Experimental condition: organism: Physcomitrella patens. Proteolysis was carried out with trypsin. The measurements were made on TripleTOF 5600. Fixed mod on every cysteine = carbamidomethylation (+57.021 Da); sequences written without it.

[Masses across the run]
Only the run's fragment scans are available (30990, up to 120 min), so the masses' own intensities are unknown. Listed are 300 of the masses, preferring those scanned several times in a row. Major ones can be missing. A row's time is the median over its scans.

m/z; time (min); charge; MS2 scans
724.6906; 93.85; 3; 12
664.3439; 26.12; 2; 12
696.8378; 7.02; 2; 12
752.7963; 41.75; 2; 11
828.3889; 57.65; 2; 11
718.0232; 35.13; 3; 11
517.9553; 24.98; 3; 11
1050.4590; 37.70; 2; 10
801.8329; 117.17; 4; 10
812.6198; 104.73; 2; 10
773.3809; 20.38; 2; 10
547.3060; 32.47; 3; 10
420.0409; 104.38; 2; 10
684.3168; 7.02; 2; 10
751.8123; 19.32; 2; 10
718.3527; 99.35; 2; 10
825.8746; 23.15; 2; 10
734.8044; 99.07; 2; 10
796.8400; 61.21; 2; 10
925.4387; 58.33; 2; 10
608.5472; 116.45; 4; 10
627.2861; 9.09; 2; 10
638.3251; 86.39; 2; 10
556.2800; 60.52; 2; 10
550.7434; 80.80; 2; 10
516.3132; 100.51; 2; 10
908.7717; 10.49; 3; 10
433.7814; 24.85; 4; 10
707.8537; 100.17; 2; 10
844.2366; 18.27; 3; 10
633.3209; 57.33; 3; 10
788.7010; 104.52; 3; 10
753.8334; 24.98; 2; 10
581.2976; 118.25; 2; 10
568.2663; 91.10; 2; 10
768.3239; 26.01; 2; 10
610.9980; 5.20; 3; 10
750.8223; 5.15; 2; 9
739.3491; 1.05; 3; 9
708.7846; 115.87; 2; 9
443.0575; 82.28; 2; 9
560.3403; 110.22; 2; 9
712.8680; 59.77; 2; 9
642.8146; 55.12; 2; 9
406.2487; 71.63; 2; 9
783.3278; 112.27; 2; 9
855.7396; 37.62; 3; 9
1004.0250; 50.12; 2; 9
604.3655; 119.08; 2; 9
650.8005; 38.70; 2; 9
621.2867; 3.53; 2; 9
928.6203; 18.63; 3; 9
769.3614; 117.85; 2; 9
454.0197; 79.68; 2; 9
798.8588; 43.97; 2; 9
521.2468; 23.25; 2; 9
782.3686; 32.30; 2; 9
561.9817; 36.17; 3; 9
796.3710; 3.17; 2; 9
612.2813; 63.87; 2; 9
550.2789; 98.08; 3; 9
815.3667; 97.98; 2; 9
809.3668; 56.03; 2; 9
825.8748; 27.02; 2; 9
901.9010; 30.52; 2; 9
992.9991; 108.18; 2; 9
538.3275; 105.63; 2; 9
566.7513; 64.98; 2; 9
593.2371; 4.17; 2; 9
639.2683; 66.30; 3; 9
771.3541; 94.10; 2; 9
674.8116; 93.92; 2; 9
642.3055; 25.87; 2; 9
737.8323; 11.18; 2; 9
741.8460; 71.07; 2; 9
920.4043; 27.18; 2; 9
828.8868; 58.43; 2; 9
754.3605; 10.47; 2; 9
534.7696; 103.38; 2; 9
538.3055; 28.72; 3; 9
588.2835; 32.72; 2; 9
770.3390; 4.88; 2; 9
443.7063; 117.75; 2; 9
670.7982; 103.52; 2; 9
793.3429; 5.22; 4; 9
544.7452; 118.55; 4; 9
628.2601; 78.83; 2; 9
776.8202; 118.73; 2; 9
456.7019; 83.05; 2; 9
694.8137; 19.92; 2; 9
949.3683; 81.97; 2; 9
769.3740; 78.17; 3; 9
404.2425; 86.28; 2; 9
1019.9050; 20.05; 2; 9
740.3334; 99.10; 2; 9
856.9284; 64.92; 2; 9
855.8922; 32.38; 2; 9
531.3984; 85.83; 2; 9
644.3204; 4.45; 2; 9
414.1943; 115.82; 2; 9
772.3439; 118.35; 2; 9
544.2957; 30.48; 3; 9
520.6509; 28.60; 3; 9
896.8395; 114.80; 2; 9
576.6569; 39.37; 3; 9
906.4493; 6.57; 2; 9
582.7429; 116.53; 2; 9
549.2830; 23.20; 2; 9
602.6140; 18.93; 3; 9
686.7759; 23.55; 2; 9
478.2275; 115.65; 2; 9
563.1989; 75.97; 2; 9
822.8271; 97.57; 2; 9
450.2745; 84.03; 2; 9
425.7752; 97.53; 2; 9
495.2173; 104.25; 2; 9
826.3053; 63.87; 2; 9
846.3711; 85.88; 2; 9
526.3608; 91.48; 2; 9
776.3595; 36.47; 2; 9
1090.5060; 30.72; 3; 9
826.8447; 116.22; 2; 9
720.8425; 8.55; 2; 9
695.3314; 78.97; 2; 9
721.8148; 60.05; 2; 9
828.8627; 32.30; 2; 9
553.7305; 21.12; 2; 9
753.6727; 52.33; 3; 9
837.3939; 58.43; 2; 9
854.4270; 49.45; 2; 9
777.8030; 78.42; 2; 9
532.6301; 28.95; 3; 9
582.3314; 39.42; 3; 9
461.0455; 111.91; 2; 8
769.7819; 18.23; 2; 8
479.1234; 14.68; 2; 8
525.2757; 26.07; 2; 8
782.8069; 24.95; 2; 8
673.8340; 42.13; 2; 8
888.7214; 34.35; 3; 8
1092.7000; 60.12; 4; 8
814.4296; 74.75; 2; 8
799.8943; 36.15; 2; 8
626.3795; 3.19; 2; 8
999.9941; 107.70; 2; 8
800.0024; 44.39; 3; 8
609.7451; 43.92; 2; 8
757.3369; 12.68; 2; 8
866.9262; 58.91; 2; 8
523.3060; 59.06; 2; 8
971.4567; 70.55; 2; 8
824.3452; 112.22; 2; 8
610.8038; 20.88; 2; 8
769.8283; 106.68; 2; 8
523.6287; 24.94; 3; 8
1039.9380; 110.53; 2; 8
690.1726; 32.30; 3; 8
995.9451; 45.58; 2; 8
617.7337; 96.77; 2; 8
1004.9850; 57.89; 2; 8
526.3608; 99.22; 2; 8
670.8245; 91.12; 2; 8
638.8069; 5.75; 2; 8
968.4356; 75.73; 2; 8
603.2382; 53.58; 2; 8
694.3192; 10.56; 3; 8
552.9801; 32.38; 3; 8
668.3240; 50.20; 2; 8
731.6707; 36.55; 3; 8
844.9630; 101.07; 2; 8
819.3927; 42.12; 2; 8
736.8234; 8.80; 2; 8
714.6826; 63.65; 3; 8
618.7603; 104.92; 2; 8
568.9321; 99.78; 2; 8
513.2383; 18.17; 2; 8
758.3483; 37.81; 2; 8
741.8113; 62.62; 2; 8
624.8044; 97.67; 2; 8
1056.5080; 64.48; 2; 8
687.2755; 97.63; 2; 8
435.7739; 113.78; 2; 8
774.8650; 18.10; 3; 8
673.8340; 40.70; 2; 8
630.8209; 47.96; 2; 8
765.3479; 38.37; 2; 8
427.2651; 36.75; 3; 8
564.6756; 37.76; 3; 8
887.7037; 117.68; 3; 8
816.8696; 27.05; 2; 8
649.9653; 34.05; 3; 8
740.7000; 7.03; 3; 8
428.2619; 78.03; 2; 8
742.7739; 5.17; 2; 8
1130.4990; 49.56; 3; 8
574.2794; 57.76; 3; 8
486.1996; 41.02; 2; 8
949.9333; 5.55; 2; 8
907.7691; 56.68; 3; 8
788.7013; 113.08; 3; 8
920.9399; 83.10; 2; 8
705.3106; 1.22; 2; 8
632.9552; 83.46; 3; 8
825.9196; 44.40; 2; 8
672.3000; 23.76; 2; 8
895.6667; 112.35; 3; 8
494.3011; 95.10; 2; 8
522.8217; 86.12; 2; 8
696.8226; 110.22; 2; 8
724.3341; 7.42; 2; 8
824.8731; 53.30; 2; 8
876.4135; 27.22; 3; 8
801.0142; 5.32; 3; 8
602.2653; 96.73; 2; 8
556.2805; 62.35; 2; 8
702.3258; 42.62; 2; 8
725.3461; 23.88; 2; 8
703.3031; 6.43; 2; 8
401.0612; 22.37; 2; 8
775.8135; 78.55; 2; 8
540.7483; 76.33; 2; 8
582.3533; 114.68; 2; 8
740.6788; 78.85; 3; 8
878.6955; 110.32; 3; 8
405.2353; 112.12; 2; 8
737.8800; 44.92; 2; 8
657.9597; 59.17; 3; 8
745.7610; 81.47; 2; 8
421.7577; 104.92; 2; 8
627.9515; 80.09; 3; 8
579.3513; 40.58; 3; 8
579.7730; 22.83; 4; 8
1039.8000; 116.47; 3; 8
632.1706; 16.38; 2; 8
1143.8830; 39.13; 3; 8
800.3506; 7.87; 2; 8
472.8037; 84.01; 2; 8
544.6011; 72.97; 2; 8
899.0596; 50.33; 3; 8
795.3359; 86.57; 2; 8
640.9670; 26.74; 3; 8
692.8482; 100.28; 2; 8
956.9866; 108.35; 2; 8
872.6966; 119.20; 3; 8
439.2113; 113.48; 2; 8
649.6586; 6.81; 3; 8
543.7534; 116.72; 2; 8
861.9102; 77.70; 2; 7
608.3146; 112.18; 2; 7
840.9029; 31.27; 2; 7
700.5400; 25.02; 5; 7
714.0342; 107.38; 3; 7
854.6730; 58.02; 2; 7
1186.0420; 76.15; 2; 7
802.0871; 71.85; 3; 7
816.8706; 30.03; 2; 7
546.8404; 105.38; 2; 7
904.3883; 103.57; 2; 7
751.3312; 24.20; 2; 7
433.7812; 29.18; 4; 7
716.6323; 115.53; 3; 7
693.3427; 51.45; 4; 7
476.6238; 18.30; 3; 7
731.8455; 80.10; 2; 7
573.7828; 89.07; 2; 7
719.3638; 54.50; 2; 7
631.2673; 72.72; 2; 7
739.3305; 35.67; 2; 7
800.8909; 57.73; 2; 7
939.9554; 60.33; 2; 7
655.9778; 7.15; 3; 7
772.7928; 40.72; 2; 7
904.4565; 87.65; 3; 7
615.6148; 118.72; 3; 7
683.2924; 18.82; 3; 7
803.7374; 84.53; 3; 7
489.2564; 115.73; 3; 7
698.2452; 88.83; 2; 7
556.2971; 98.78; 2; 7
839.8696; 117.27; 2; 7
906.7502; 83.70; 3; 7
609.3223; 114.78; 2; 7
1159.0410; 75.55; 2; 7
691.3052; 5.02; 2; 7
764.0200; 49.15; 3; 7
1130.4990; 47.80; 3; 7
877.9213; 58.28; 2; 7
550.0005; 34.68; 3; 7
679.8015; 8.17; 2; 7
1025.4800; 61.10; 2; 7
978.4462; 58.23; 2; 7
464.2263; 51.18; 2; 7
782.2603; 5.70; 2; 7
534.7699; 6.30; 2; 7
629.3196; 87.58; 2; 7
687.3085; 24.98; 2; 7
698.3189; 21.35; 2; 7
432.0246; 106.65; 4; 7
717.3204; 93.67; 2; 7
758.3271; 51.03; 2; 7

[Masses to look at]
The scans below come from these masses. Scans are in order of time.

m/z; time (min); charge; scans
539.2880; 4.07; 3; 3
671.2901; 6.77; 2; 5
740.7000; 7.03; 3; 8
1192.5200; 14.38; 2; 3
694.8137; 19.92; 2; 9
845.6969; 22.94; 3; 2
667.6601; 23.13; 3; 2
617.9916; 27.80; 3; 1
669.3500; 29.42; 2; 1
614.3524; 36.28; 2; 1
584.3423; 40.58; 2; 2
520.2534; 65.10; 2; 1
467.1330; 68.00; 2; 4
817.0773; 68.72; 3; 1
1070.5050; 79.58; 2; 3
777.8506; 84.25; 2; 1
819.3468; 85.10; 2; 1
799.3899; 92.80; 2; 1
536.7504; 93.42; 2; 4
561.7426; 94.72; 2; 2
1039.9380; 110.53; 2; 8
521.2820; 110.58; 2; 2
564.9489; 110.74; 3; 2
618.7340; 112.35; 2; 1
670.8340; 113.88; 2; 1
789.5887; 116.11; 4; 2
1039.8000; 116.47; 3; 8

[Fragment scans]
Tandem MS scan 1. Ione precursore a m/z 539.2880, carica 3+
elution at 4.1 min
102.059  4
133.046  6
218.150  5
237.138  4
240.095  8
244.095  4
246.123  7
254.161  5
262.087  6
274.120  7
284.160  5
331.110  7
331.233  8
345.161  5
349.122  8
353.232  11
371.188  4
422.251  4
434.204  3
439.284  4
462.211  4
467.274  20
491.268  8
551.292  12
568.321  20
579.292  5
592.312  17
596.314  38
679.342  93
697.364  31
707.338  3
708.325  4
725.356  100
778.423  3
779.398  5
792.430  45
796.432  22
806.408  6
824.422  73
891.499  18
Best candidate: RPVNEEVISTCLAK [0.99]
Identified fragments: 218.150 is y2 +AK, 331.233 is y3 +L, 491.268 is y4 +C, 592.312 is y5 +T, 679.342 is y6 +S, 792.430 is y7 +I, 891.499 is y8 +V, 254.161 is b2 +RP, 353.232 is b3 +V, 467.274 is b4 +N, 596.314 is b5 +E, 725.356 is b6 +E, 824.422 is b7 +V, 237.138 is b2-NH3, 579.292 is b5-NH3, 707.338 is b6-H2O, 708.325 is b6-NH3, 806.408 is b7-H2O, 568.321 is a5, 697.364 is a6, 796.432 is a7, 244.095 is int. NE, 262.087 is int. TC, 274.120 is int. CL, 345.161 is int. CLA

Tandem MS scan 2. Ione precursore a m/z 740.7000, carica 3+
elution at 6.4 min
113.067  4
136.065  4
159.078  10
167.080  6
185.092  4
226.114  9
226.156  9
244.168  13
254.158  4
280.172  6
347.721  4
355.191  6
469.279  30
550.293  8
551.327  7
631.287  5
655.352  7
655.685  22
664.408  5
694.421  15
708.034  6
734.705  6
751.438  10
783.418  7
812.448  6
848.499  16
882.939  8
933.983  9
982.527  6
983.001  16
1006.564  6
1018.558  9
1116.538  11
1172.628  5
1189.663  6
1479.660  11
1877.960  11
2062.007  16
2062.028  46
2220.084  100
Best candidate: GTPSLTPRLT[Phospho]PTGS[Phospho]PKPQPK [0.75]; or GTPSLTPRLT[Phospho]PT[Phospho]GSPKPQPK [0.10]
Too few site-determining ions to place the modification firmly.
Identified fragments, taking the likeliest candidate: 244.168 is y2 +PK, 469.279 is y4 +PQ, 694.421 is y6 +PK, 347.721 is y6^2, 1116.538 is y10, 882.939 is y15^2, 1877.960 is y16 +L, 983.001 is y17^2 +S, 2062.007 is y18 +P, 159.078 is b2 +GT, 226.156 is y2-H2O, 355.191 is y3-NH3, 1018.558 is y10-H3PO4, 783.418 is y14-H3PO4^2, 933.983 is y17-H3PO4^2, 982.527 is y18-H3PO4^2, 1006.564 is b10-H3PO4, 708.034 is p-H3PO4^3, 734.705 is p-H2O^3

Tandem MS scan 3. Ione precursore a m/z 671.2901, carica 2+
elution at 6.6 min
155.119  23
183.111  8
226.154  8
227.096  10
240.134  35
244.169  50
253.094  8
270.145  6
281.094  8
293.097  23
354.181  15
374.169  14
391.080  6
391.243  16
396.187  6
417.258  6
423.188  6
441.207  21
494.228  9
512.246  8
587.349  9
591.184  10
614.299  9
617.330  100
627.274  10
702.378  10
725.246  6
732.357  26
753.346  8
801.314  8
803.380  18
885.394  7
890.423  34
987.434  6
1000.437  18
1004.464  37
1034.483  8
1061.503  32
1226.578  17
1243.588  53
Best candidate: S[Phospho]IGNSADPEFPK [0.99]
Identified fragments: 244.169 is y2 +PK, 617.330 is y5 +PEF, 732.357 is y6 +D, 803.380 is y7 +A, 890.423 is y8 +S, 1004.464 is y9 +N, 1061.503 is y10 +G, 281.094 is b2 +S[Phospho]I, 725.246 is b7, 226.154 is y2-H2O, 987.434 is y9-NH3, 494.228 is y9-NH3^2, 183.111 is b2-H3PO4, 240.134 is b3-H3PO4, 354.181 is b4-H3PO4, 441.207 is b5-H3PO4, 512.246 is b6-H3PO4, 627.274 is b7-H3PO4, 1000.437 is b10-H3PO4, 253.094 is a2, 374.169 is int. PEF

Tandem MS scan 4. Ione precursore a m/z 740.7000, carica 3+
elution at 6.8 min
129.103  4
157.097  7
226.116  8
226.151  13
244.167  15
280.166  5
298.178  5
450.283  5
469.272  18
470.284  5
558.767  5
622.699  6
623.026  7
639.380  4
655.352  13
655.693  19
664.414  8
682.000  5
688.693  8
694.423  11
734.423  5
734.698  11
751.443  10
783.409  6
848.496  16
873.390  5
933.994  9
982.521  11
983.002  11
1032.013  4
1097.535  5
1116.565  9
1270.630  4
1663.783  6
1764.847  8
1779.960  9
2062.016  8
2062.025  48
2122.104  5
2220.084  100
Best candidate: GTPSLTPRLT[Phospho]PTGS[Phospho]PKPQPK [0.75]; or GTPSLTPRLT[Phospho]PT[Phospho]GSPKPQPK [0.10]
Too few site-determining ions to place the modification firmly.
Identified fragments, taking the likeliest candidate: 244.167 is y2 +PK, 469.272 is y4 +PQ, 694.423 is y6 +PK, 1116.565 is y10, 558.767 is y10^2, 1663.783 is y14, 1764.847 is y15 +T, 983.002 is y17^2 +SL, 2062.016 is y18 +P, 129.103 is y1-H2O, 783.409 is y14-H3PO4^2, 1779.960 is y16-H3PO4, 933.994 is y17-H3PO4^2, 982.521 is y18-H3PO4^2, 734.698 is p-H2O^3, 2220.084 is p, 280.166 is int. PSL-H2O, 298.178 is int. PSL

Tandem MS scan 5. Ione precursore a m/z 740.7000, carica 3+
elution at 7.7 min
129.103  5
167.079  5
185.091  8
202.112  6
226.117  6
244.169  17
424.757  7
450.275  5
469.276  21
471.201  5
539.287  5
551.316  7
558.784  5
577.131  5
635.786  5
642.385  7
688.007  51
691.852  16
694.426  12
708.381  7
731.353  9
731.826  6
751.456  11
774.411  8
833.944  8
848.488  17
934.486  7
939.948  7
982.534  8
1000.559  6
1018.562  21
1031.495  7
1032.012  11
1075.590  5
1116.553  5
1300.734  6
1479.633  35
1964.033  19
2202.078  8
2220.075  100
Best candidate: GTPSLT[Phospho]PRLTPTGS[Phospho]PKPQPK [0.50]; or GTPSLTPRLT[Phospho]PTGS[Phospho]PKPQPK [0.25]; or GTPSLT[Phospho]PRLTPT[Phospho]GSPKPQPK [0.05]
Too few site-determining ions to place the modification firmly.
Identified fragments, taking the likeliest candidate: 244.169 is y2 +PK, 469.276 is y4 +PQ, 694.426 is y6 +PK, 1116.553 is y10, 558.784 is y10^2, 1031.495 is y18^2, 129.103 is y1-H2O, 1018.562 is y10-H3PO4, 833.944 is y15-H3PO4^2, 1964.033 is y18-H3PO4, 982.534 is y18-H3PO4^2, 539.287 is b6-H3PO4

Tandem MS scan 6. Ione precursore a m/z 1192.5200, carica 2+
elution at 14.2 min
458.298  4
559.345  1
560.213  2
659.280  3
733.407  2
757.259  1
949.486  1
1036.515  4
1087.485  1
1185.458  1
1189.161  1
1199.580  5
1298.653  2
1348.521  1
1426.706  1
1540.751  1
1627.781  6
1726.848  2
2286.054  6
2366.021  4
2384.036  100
Best candidate: S[Phospho]QSM[Oxidation]GAVSNQVYSSESSTPTLK [0.65]; or SQS[Phospho]M[Oxidation]GAVSNQVYSSESSTPTLK [0.35]
Too few site-determining ions to place the modification firmly.
Identified fragments, taking the likeliest candidate: 458.298 is y4, 559.345 is y5 +T, 733.407 is y7 +SS, 949.486 is y9 +SE, 1036.515 is y10 +S, 1199.580 is y11 +Y, 1298.653 is y12 +V, 1426.706 is y13 +Q, 1540.751 is y14 +N, 1627.781 is y15 +S, 1726.848 is y16 +V, 757.259 is b7, 1185.458 is b11, 1348.521 is b12 +Y, 560.213 is b6-H3PO4, 659.280 is b7-H3PO4, 1087.485 is b11-H3PO4, 2384.036 is p

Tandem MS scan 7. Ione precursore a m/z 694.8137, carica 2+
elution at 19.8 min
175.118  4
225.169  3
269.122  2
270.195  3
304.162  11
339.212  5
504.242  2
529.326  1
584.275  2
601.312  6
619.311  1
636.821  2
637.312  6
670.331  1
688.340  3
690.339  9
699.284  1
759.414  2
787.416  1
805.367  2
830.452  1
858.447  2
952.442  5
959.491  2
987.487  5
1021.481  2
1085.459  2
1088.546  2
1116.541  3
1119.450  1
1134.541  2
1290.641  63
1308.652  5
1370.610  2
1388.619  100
Best candidate: RLS[Phospho]FDSVAEER [0.99]
Identified fragments: 175.118 is y1 +R, 304.162 is y2 +E, 504.242 is y4 +AE, 690.339 is y6 +SV, 805.367 is y7 +D, 952.442 is y8 +F, 1119.450 is y9 +S[Phospho], 270.195 is b2 +RL, 699.284 is b5 +S[Phospho]FD, 1085.459 is b9, 1134.541 is y10-H3PO4, 339.212 is b3-H3PO4, 601.312 is b5-H3PO4, 688.340 is b6-H3PO4, 787.416 is b7-H3PO4, 858.447 is b8-H3PO4, 987.487 is b9-H3PO4, 1116.541 is b10-H3PO4, 1388.619 is p

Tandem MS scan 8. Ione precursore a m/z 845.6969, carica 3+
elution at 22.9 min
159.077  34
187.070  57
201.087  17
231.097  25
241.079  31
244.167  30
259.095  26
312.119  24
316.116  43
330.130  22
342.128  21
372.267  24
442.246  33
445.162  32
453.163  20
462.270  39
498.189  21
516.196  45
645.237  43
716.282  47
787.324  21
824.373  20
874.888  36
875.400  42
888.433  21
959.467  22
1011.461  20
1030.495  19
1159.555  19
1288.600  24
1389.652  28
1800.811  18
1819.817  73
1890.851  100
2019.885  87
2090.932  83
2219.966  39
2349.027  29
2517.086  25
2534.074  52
Best candidate: GEEEAEAATEETEEAAEEEEKPK [0.99]
Identified fragments: 244.167 is y2 +PK, 372.267 is y3 +K, 888.433 is y7, 959.467 is y8 +A, 1030.495 is y9 +A, 1159.555 is y10 +E, 1288.600 is y11 +E, 1389.652 is y12 +T, 824.373 is y14^2 +EE, 874.888 is y15^2 +T, 1819.817 is y16 +A, 1890.851 is y17 +A, 2019.885 is y18 +E, 2090.932 is y19 +A, 2219.966 is y20 +E, 2349.027 is y21 +E, 187.070 is b2 +GE, 316.116 is b3 +E, 445.162 is b4 +E, 516.196 is b5 +A, 645.237 is b6 +E, 716.282 is b7 +A, 787.324 is b8 +A, 498.189 is b5-H2O, 159.077 is a2, 201.087 is int. EA, 231.097 is int. TE, 259.095 is int. EE, 312.119 is int. EEA-H2O, 330.130 is int. EEA

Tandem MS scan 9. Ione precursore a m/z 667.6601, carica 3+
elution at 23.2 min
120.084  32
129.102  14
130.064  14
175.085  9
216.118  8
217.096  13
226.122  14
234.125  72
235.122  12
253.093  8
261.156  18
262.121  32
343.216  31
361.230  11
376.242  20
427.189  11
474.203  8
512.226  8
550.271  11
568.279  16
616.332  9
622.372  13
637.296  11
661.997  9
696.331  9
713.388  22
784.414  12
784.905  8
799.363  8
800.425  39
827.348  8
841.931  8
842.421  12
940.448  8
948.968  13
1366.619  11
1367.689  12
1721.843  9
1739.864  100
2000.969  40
Best candidate: NFGDSITTDHISPAGNINK [0.90]
Identified fragments: 261.156 is y2 +NK, 616.332 is y6, 713.388 is y7 +P, 800.425 is y8 +S, 1367.689 is y13, 784.414 is y15^2 +SI, 841.931 is y16^2 +D, 1739.864 is y17 +G, 262.121 is b2 +NF, 129.102 is y1-H2O, 1721.843 is y17-H2O, 234.125 is a2, 661.997 is p-NH3^3, 2000.969 is p, 253.093 is int. DH

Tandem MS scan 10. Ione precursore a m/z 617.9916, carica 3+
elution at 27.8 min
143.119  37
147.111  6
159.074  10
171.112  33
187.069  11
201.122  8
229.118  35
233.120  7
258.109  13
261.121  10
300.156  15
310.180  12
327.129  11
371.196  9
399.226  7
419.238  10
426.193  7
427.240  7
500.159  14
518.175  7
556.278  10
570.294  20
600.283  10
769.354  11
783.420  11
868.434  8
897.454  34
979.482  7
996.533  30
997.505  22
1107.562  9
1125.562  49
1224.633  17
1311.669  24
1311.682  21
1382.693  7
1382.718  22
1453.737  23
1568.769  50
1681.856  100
Best candidate: AVLDAASVEVNGRPYYK [0.99]
Identified fragments: 147.111 is y1 +K, 310.180 is y2 +Y, 570.294 is y4 +PY, 783.420 is y6 +GR, 897.454 is y7 +N, 996.533 is y8 +V, 1125.562 is y9 +E, 1224.633 is y10 +V, 1311.669 is y11 +S, 1382.718 is y12 +A, 1453.737 is y13 +A, 1568.769 is y14 +D, 1681.856 is y15 +L, 171.112 is b2 +AV, 399.226 is b4 +LD, 979.482 is y8-NH3, 1107.562 is y9-H2O, 143.119 is a2, 201.122 is int. LD-CO, 229.118 is int. LD, 258.109 is int. DAA, 261.121 is int. PY, 300.156 is int. LDA, 427.240 is int. VNGR

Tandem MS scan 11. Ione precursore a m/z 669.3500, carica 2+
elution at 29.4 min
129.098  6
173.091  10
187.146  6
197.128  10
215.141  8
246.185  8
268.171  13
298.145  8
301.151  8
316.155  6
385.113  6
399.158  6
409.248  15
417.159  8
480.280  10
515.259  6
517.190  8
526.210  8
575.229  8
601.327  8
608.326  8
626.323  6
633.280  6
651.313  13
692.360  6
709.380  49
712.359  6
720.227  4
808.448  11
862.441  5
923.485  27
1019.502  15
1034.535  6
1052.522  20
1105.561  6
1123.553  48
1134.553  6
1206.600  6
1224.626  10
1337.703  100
Best candidate: LTAEDVTQAYVK [0.99]
Identified fragments: 246.185 is y2 +VK, 409.248 is y3 +Y, 480.280 is y4 +A, 709.380 is y6 +TQ, 808.448 is y7 +V, 923.485 is y8 +D, 1052.522 is y9 +E, 1123.553 is y10 +A, 1224.626 is y11 +T, 215.141 is b2 +LT, 692.360 is y6-NH3, 1034.535 is y9-H2O, 1105.561 is y10-H2O, 1206.600 is y11-H2O, 197.128 is b2-H2O, 712.359 is b7-H2O, 187.146 is a2, 1337.703 is p, 173.091 is int. TA, 301.151 is int. TQA, 417.159 is int. TAED

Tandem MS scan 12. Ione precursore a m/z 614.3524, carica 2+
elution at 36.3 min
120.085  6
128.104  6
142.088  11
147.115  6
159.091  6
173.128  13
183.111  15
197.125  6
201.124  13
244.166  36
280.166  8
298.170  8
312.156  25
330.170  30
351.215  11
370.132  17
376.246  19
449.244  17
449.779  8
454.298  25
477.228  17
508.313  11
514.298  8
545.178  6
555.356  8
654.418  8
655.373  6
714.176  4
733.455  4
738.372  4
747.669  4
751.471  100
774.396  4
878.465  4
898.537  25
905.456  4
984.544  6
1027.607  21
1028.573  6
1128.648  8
Best candidate: VTEFPVTPIPK [0.99]
Identified fragments: 147.115 is y1 +K, 244.166 is y2 +P, 454.298 is y4 +PI, 555.356 is y5 +T, 654.418 is y6 +V, 751.471 is y7 +P, 376.246 is y7^2, 898.537 is y8 +F, 449.779 is y8^2, 514.298 is y9^2 +E, 1128.648 is y10 +T, 201.124 is b2 +VT, 330.170 is b3 +E, 477.228 is b4 +F, 774.396 is b7 +PVT, 984.544 is b9 +PI, 733.455 is y7-H2O, 183.111 is b2-H2O, 312.156 is b3-H2O, 173.128 is a2, 449.244 is a4, 508.313 is int. PVTPI

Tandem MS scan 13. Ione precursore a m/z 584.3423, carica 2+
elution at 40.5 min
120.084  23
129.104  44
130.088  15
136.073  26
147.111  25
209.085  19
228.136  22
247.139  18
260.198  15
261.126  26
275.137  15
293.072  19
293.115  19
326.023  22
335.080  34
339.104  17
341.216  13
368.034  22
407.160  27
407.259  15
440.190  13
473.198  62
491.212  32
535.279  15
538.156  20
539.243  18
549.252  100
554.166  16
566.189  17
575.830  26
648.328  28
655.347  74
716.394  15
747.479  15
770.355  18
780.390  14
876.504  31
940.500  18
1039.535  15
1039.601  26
Best candidate: KYENIIFLK [0.99]
Identified fragments: 147.111 is y1 +K, 260.198 is y2 +L, 407.259 is y3 +F, 747.479 is y6 +NII, 876.504 is y7 +E, 1039.601 is y8 +Y, 648.328 is b5, 130.088 is y1-NH3, 275.137 is b2-NH3, 575.830 is p-NH3^2, 341.216 is int. NII, 136.073 is Y immonium

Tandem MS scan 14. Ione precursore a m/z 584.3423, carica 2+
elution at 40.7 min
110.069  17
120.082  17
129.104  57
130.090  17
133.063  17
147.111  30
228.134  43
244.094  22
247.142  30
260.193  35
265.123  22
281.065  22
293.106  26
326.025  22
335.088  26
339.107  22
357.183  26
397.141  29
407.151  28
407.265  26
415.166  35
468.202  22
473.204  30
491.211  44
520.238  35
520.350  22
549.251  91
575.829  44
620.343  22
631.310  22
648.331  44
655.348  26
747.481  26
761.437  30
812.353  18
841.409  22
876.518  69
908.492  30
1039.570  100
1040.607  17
Same precursor as scan 13 and at about the same time. Shared peaks include scan 13's b5, y1, y2, y3, y6 and y7.
Best candidate: KYENIIFLK [0.99]
Identified fragments: 147.111 is y1 +K, 260.193 is y2 +L, 407.265 is y3 +F, 520.350 is y4 +I, 747.481 is y6 +NI, 876.518 is y7 +E, 1039.570 is y8 +Y, 648.331 is b5, 908.492 is b7 +IF, 129.104 is y1-H2O, 631.310 is b5-NH3, 620.343 is a5, 575.829 is p-NH3^2, 520.238 is int. YENI, 120.082 is F immonium

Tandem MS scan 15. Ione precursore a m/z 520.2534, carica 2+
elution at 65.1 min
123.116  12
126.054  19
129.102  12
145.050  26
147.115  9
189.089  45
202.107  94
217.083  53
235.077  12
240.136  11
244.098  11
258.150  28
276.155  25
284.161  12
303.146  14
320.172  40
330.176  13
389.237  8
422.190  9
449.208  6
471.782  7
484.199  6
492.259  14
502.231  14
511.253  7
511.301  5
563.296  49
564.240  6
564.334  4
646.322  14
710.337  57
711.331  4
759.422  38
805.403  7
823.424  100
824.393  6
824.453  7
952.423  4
Best candidate: SELM[Oxidation]SSIEK [0.99]
Identified fragments: 147.115 is y1 +K, 276.155 is y2 +E, 389.237 is y3 +I, 563.296 is y5 +SS, 710.337 is y6 +M[Oxidation], 823.424 is y7 +L, 217.083 is b2 +SE, 564.240 is b5 +LM[Oxidation]S, 129.102 is y1-H2O, 759.422 is y7-CH4SO, 805.403 is y7-H2O, 189.089 is a2, 511.253 is p-H2O^2, 235.077 is int. M[Oxidation]S

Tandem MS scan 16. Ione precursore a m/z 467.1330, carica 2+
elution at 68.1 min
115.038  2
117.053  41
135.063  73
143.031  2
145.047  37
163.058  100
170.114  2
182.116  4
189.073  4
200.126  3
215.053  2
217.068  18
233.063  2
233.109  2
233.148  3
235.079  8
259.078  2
Best candidate: unknown

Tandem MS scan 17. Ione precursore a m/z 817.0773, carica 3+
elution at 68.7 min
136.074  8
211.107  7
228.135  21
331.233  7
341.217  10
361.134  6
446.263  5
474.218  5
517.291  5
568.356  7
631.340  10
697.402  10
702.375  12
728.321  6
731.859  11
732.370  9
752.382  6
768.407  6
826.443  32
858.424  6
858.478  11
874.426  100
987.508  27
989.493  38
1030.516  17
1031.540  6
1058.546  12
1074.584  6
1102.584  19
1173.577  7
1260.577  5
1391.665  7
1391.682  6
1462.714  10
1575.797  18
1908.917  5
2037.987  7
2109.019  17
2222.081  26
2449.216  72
Best candidate: RVQLAEEYLSSDALGDANADAIK [0.99]
Identified fragments: 331.233 is y3 +AIK, 446.263 is y4 +D, 517.291 is y5 +A, 631.340 is y6 +N, 702.375 is y7 +A, 874.426 is y9 +GD, 987.508 is y10 +L, 1058.546 is y11 +A, 1173.577 is y12 +D, 568.356 is b5, 697.402 is b6 +E, 826.443 is b7 +E, 989.493 is b8 +Y, 1102.584 is b9 +L, 1391.682 is b12 +SSD, 1462.714 is b13 +A, 731.859 is b13^2, 1575.797 is b14 +L, 2449.216 is p, 228.135 is int. VQ, 341.217 is int. VQL, 361.134 is int. SSDA, 136.074 is Y immonium

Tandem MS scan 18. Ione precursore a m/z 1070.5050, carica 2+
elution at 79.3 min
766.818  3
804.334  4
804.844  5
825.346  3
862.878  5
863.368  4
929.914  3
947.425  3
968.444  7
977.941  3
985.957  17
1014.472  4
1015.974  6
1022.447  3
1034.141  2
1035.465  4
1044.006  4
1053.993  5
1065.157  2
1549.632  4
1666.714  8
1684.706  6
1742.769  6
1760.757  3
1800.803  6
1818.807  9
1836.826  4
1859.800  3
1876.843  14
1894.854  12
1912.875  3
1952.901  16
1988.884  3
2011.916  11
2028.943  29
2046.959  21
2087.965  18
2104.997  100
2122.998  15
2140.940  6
Best candidate: unidentified

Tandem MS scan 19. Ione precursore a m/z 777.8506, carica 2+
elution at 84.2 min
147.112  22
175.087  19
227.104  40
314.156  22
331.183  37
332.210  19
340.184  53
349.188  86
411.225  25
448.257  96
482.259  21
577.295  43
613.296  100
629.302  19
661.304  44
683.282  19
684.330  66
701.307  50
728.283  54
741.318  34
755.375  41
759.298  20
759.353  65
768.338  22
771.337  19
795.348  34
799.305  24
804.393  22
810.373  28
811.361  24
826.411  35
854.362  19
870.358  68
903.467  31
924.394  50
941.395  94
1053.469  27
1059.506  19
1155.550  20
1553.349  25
Best candidate: not identified

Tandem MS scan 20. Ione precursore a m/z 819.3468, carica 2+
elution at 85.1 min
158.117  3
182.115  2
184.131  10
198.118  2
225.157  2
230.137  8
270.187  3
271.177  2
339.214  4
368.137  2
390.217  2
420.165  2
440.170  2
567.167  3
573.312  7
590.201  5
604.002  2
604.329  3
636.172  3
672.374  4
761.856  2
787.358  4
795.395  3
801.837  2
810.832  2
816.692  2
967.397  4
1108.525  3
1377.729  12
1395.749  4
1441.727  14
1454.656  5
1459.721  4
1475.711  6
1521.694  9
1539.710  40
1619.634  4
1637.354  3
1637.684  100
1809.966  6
Best candidate: RLS[Phospho]M[Oxidation]SQS[Phospho]VGNNIR [0.50]; or RLS[Phospho]M[Oxidation]S[Phospho]QSVGNNIR [0.25]; or RLSM[Oxidation]S[Phospho]QS[Phospho]VGNNIR [0.10]
Too few site-determining ions to place the modification firmly.
Identified fragments, taking the likeliest candidate: 573.312 is y5, 672.374 is y6 +V, 270.187 is b2 +RL, 271.177 is y2-NH3, 339.214 is b3-H3PO4, 420.165 is b3-NH3, 967.397 is b8-H3PO4, 810.832 is p-NH3^2, 1637.684 is p

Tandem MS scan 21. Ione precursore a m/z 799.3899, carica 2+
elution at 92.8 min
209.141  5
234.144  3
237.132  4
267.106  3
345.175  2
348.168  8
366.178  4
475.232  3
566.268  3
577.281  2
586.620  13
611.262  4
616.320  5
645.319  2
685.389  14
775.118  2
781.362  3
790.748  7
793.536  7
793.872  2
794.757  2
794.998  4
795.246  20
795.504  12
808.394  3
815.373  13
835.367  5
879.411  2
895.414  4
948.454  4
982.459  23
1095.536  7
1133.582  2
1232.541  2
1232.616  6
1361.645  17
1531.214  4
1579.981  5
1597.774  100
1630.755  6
Best candidate: HVEHISSYGLGNER [0.99]
Identified fragments: 475.232 is y4, 645.319 is y6 +GL, 808.394 is y7 +Y, 895.414 is y8 +S, 982.459 is y9 +S, 1095.536 is y10 +I, 1232.616 is y11 +H, 1361.645 is y12 +E, 237.132 is b2 +HV, 366.178 is b3 +E, 616.320 is b5 +HI, 348.168 is b3-H2O, 209.141 is a2, 1597.774 is p

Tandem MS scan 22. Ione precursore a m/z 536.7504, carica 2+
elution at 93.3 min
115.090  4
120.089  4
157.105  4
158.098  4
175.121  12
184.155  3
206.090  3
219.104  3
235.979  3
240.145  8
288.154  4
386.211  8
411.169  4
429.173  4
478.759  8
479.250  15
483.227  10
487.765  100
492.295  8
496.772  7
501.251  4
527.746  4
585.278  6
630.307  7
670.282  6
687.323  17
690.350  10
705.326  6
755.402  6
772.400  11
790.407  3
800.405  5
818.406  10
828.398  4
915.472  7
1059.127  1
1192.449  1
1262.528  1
Best candidate: unassigned

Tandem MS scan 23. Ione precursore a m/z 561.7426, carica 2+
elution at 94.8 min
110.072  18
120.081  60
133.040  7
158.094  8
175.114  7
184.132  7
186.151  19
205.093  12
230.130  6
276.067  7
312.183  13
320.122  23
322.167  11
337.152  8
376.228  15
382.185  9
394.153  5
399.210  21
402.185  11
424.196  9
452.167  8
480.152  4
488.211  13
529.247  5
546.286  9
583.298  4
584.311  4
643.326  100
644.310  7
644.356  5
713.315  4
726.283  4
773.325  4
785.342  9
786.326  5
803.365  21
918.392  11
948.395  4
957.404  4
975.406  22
Best candidate: FGDCPFSHR [0.99]
Identified fragments: 312.183 is y2 +HR, 399.210 is y3 +S, 546.286 is y4 +F, 643.326 is y5 +P, 322.167 is y5^2, 803.365 is y6 +C, 402.185 is y6^2, 918.392 is y7 +D, 975.406 is y8 +G, 488.211 is y8^2, 320.122 is b3 +FGD, 480.152 is b4 +C, 158.094 is y1-NH3, 382.185 is y3-NH3, 529.247 is y4-NH3, 785.342 is y6-H2O, 786.326 is y6-NH3, 957.404 is y8-H2O, 276.067 is int. DC, 110.072 is H immonium, 120.081 is F immonium

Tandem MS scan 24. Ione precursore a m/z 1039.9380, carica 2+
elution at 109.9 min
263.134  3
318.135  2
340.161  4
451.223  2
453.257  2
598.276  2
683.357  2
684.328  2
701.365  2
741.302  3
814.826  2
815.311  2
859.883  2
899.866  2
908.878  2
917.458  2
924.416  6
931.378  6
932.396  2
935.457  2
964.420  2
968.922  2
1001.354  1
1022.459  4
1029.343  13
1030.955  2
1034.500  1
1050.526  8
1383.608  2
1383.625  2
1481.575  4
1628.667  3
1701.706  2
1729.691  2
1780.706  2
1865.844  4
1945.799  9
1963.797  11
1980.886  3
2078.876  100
Best candidate: S[Phospho]YSNM[Oxidation]HNVPNQLFTSFP [0.60]; or SYS[Phospho]NM[Oxidation]HNVPNQLFTSFP [0.30]
Too few site-determining ions to place the modification firmly.
Identified fragments, taking the likeliest candidate: 263.134 is y2 +FP, 451.223 is y4 +TS, 598.276 is y5 +F, 1050.526 is y9, 1029.343 is b8, 1481.575 is b12, 741.302 is b12^2, 1628.667 is b13 +F, 814.826 is b13^2, 1729.691 is b14 +T, 908.878 is b15^2 +S, 1963.797 is b16 +F, 935.457 is y8-H2O, 931.378 is b8-H3PO4, 1383.608 is b12-H3PO4, 859.883 is b15-H3PO4^2, 899.866 is b15-H2O^2, 1865.844 is b16-H3PO4, 1945.799 is b16-H2O, 1001.354 is a8, 1701.706 is a14, 340.161 is int. PNQ

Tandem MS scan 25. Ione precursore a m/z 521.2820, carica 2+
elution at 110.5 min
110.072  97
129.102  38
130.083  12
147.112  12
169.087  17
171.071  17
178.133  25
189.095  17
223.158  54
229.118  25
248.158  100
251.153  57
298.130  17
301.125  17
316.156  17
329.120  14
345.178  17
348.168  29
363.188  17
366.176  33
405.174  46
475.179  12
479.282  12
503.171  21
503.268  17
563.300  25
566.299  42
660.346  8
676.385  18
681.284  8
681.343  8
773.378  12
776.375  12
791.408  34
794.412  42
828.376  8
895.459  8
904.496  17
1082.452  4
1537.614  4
Best candidate: HIDLSIDTK [0.99]
Identified fragments: 147.112 is y1 +K, 248.158 is y2 +T, 363.188 is y3 +D, 563.300 is y5 +SI, 676.385 is y6 +L, 791.408 is y7 +D, 904.496 is y8 +I, 251.153 is b2 +HI, 366.176 is b3 +D, 566.299 is b5 +LS, 794.412 is b7 +ID, 895.459 is b8 +T, 129.102 is y1-H2O, 345.178 is y3-H2O, 348.168 is b3-H2O, 223.158 is a2, 229.118 is int. ID, 110.072 is H immonium

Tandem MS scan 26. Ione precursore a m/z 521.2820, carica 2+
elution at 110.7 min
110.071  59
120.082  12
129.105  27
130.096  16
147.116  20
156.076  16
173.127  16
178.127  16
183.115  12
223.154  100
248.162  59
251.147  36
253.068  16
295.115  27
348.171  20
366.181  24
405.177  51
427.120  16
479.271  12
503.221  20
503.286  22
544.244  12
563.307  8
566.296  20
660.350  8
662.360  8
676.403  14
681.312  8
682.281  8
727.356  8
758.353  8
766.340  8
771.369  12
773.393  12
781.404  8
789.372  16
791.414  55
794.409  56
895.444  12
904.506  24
Same precursor as scan 25 and at about the same time. Shared peaks include scan 25's b3, b5, b7, y1, y2, y5, y7 and y8.
Best candidate: HIDLSIDTK [0.99]
Identified fragments: 147.116 is y1 +K, 248.162 is y2 +T, 563.307 is y5 +SID, 791.414 is y7 +DL, 904.506 is y8 +I, 366.181 is b3 +HID, 566.296 is b5 +LS, 794.409 is b7 +ID, 348.171 is b3-H2O, 223.154 is a2, 110.071 is H immonium

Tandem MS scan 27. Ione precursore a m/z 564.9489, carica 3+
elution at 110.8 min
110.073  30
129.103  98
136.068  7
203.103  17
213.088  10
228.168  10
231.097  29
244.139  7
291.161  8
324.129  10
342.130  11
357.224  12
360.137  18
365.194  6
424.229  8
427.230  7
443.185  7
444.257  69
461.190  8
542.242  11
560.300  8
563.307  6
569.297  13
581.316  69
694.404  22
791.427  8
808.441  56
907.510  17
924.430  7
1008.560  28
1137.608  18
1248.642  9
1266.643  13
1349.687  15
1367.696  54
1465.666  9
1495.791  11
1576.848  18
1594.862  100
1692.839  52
Best candidate: VKTEETVNLHSLS[Phospho]R [0.95]; or VKTEETVNLHS[Phospho]LSR [0.05]
Too few site-determining ions to place the modification firmly.
Identified fragments, taking the likeliest candidate: 542.242 is y4, 1465.666 is y12, 228.168 is b2 +VK, 244.139 is y2-H3PO4, 357.224 is y3-H3PO4, 444.257 is y4-H3PO4, 581.316 is y5-H3PO4, 291.161 is y5-H3PO4^2, 694.404 is y6-H3PO4, 808.441 is y7-H3PO4, 907.510 is y8-H3PO4, 1008.560 is y9-H3PO4, 1137.608 is y10-H3PO4, 1266.643 is y11-H3PO4, 1367.696 is y12-H3PO4, 1495.791 is y13-H3PO4, 569.297 is b5-H2O, 1692.839 is p, 203.103 is int. TE-CO, 213.088 is int. TE-H2O, 231.097 is int. TE, 365.194 is int. NLH, 461.190 is int. TEET, 110.073 is H immonium

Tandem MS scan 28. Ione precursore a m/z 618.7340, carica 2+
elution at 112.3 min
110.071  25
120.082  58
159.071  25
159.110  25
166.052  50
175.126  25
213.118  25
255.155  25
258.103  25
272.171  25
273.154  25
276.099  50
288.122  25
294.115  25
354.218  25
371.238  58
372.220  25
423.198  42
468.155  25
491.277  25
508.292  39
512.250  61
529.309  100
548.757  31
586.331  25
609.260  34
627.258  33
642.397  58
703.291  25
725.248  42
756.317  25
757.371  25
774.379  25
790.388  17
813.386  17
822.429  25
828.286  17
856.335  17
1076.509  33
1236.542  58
Best candidate: AASAS[Phospho]AADFAQM[Oxidation] [0.70]; or AAS[Phospho]ASAADFAQM[Oxidation] [0.20]
Too few site-determining ions to place the modification firmly.
Identified fragments, taking the likeliest candidate: 166.052 is y1 +M[Oxidation], 294.115 is y2 +Q, 468.155 is b5, 725.248 is b8 +AAD, 276.099 is y2-H2O, 512.250 is b7-H3PO4, 120.082 is F immonium

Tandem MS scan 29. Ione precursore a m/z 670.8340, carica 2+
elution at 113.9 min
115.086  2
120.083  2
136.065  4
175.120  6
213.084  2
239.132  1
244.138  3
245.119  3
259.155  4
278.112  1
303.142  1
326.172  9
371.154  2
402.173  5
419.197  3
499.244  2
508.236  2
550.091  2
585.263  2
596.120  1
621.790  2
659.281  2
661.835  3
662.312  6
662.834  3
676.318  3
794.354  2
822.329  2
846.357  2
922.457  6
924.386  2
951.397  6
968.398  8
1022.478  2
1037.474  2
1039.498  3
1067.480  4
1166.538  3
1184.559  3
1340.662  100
Best candidate: RFDQEYEVVR [0.99]
Identified fragments: 175.120 is y1 +R, 922.457 is y7, 1037.474 is y8 +D, 1184.559 is y9 +F, 419.197 is b3 +RFD, 676.318 is b5 +QE, 968.398 is b7 +YE, 1067.480 is b8 +V, 1166.538 is b9 +V, 402.173 is b3-NH3, 659.281 is b5-NH3, 822.329 is b6-NH3, 951.397 is b7-NH3, 661.835 is p-H2O^2, 662.312 is p-NH3^2, 120.083 is F immonium

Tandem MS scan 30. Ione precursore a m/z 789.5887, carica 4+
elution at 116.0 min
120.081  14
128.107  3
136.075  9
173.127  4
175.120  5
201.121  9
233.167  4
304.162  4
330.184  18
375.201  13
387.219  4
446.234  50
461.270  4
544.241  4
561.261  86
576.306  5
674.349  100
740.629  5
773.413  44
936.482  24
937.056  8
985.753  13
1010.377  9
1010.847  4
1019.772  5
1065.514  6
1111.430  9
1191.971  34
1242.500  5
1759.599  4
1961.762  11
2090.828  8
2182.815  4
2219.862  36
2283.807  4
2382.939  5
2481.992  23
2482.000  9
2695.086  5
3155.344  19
Best candidate: VTFLDGETGAENVVECSDEEYVLDAAER with a calcium ion in place of two protons (+37.947 Da); the site is not settled [0.40]
Identified fragments: 175.120 is y1 +R, 304.162 is y2 +E, 375.201 is y3 +A, 446.234 is y4 +A, 561.261 is y5 +D, 674.349 is y6 +L, 773.413 is y7 +V, 387.219 is y7^2, 936.482 is y8 +Y, 1065.514 is y9 +E, 2695.086 is y24, 201.121 is b2 +VT, 461.270 is b4 +FL, 576.306 is b5 +D, 1961.762 is b18, 2090.828 is b19 +E, 2219.862 is b20 +E, 2382.939 is b21 +Y, 2481.992 is b22 +V, 544.241 is y5-NH3, 330.184 is b3-H2O, 173.127 is a2, 3155.344 is p, 120.081 is F immonium, 136.075 is Y immonium

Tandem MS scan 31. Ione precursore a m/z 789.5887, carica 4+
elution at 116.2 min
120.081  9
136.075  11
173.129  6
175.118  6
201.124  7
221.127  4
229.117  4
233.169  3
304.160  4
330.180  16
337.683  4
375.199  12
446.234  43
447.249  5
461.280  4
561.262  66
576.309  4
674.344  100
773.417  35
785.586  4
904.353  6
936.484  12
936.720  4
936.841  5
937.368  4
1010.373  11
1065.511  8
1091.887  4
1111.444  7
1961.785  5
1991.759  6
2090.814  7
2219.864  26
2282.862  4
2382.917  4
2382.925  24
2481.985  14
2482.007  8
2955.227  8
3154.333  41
Best candidate: VTFLDGETGAENVVECSDEEYVLDAAER with a calcium ion in place of two protons (+37.947 Da) (unlocalised) [0.40]
Identified fragments: 175.118 is y1 +R, 304.160 is y2 +E, 375.199 is y3 +A, 446.234 is y4 +A, 561.262 is y5 +D, 674.344 is y6 +L, 337.683 is y6^2, 773.417 is y7 +V, 936.484 is y8 +Y, 1065.511 is y9 +E, 2955.227 is y26, 201.124 is b2 +VT, 461.280 is b4 +FL, 576.309 is b5 +D, 1961.785 is b18, 2090.814 is b19 +E, 2219.864 is b20 +E, 2382.925 is b21 +Y, 2481.985 is b22 +V, 330.180 is b3-H2O, 173.129 is a2, 229.117 is int. LD, 120.081 is F immonium, 136.075 is Y immonium

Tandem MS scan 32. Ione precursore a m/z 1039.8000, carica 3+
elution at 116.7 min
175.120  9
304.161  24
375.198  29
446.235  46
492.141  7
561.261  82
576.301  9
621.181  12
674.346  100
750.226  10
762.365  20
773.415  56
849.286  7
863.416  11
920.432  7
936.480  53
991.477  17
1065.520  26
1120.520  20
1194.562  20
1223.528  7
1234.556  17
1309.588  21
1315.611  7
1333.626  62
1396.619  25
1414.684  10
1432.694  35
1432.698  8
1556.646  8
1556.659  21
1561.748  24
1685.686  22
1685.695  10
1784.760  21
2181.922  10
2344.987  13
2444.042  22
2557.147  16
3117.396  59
Best candidate: VTFLDGETGAENVVECSDEEYVLDAAER [0.99]
Identified fragments: 175.120 is y1 +R, 304.161 is y2 +E, 375.198 is y3 +A, 446.235 is y4 +A, 561.261 is y5 +D, 674.346 is y6 +L, 773.415 is y7 +V, 936.480 is y8 +Y, 1065.520 is y9 +E, 1194.562 is y10 +E, 1309.588 is y11 +D, 1396.619 is y12 +S, 1556.659 is y13 +C, 1685.695 is y14 +E, 1784.760 is y15 +V, 576.301 is b5, 762.365 is b7 +GE, 863.416 is b8 +T, 920.432 is b9 +G, 991.477 is b10 +A, 1120.520 is b11 +E, 1234.556 is b12 +N, 1333.626 is b13 +V, 1432.694 is b14 +V, 1561.748 is b15 +E, 2181.922 is b20, 2344.987 is b21 +Y, 2444.042 is b22 +V, 2557.147 is b23 +L, 1315.611 is b13-H2O, 1414.684 is b14-H2O, 3117.396 is p, 492.141 is int. ECSD

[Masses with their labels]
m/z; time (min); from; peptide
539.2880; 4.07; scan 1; RPVNEEVISTCLAK
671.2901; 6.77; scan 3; S[Phospho]IGNSADPEFPK
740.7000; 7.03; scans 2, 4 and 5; GTPSLTPRLT[Phospho]PTGS[Phospho]PKPQPK (uncertain)
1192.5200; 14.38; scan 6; S[Phospho]QSM[Oxidation]GAVSNQVYSSESSTPTLK (site uncertain)
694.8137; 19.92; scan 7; RLS[Phospho]FDSVAEER
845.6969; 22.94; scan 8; GEEEAEAATEETEEAAEEEEKPK
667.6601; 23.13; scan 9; NFGDSITTDHISPAGNINK
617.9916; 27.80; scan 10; AVLDAASVEVNGRPYYK
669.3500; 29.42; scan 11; LTAEDVTQAYVK
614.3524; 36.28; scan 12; VTEFPVTPIPK
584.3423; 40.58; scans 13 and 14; KYENIIFLK
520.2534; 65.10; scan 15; SELM[Oxidation]SSIEK
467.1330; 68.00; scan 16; unassigned
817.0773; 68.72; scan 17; RVQLAEEYLSSDALGDANADAIK
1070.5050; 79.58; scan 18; unassigned
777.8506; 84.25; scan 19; unassigned
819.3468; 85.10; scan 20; RLS[Phospho]M[Oxidation]SQS[Phospho]VGNNIR (site uncertain)
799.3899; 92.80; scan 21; HVEHISSYGLGNER
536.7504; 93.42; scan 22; unassigned
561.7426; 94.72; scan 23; FGDCPFSHR
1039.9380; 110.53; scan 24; S[Phospho]YSNM[Oxidation]HNVPNQLFTSFP (site uncertain)
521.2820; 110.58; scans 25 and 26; HIDLSIDTK
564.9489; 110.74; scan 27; VKTEETVNLHSLS[Phospho]R (site uncertain)
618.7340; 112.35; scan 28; AASAS[Phospho]AADFAQM[Oxidation] (site uncertain)
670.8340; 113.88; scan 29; RFDQEYEVVR
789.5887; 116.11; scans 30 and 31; VTFLDGETGAENVVECSDEEYVLDAAER with a calcium ion in place of two protons (+37.947 Da) (unlocalised) (only a guess)
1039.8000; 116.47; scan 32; VTFLDGETGAENVVECSDEEYVLDAAER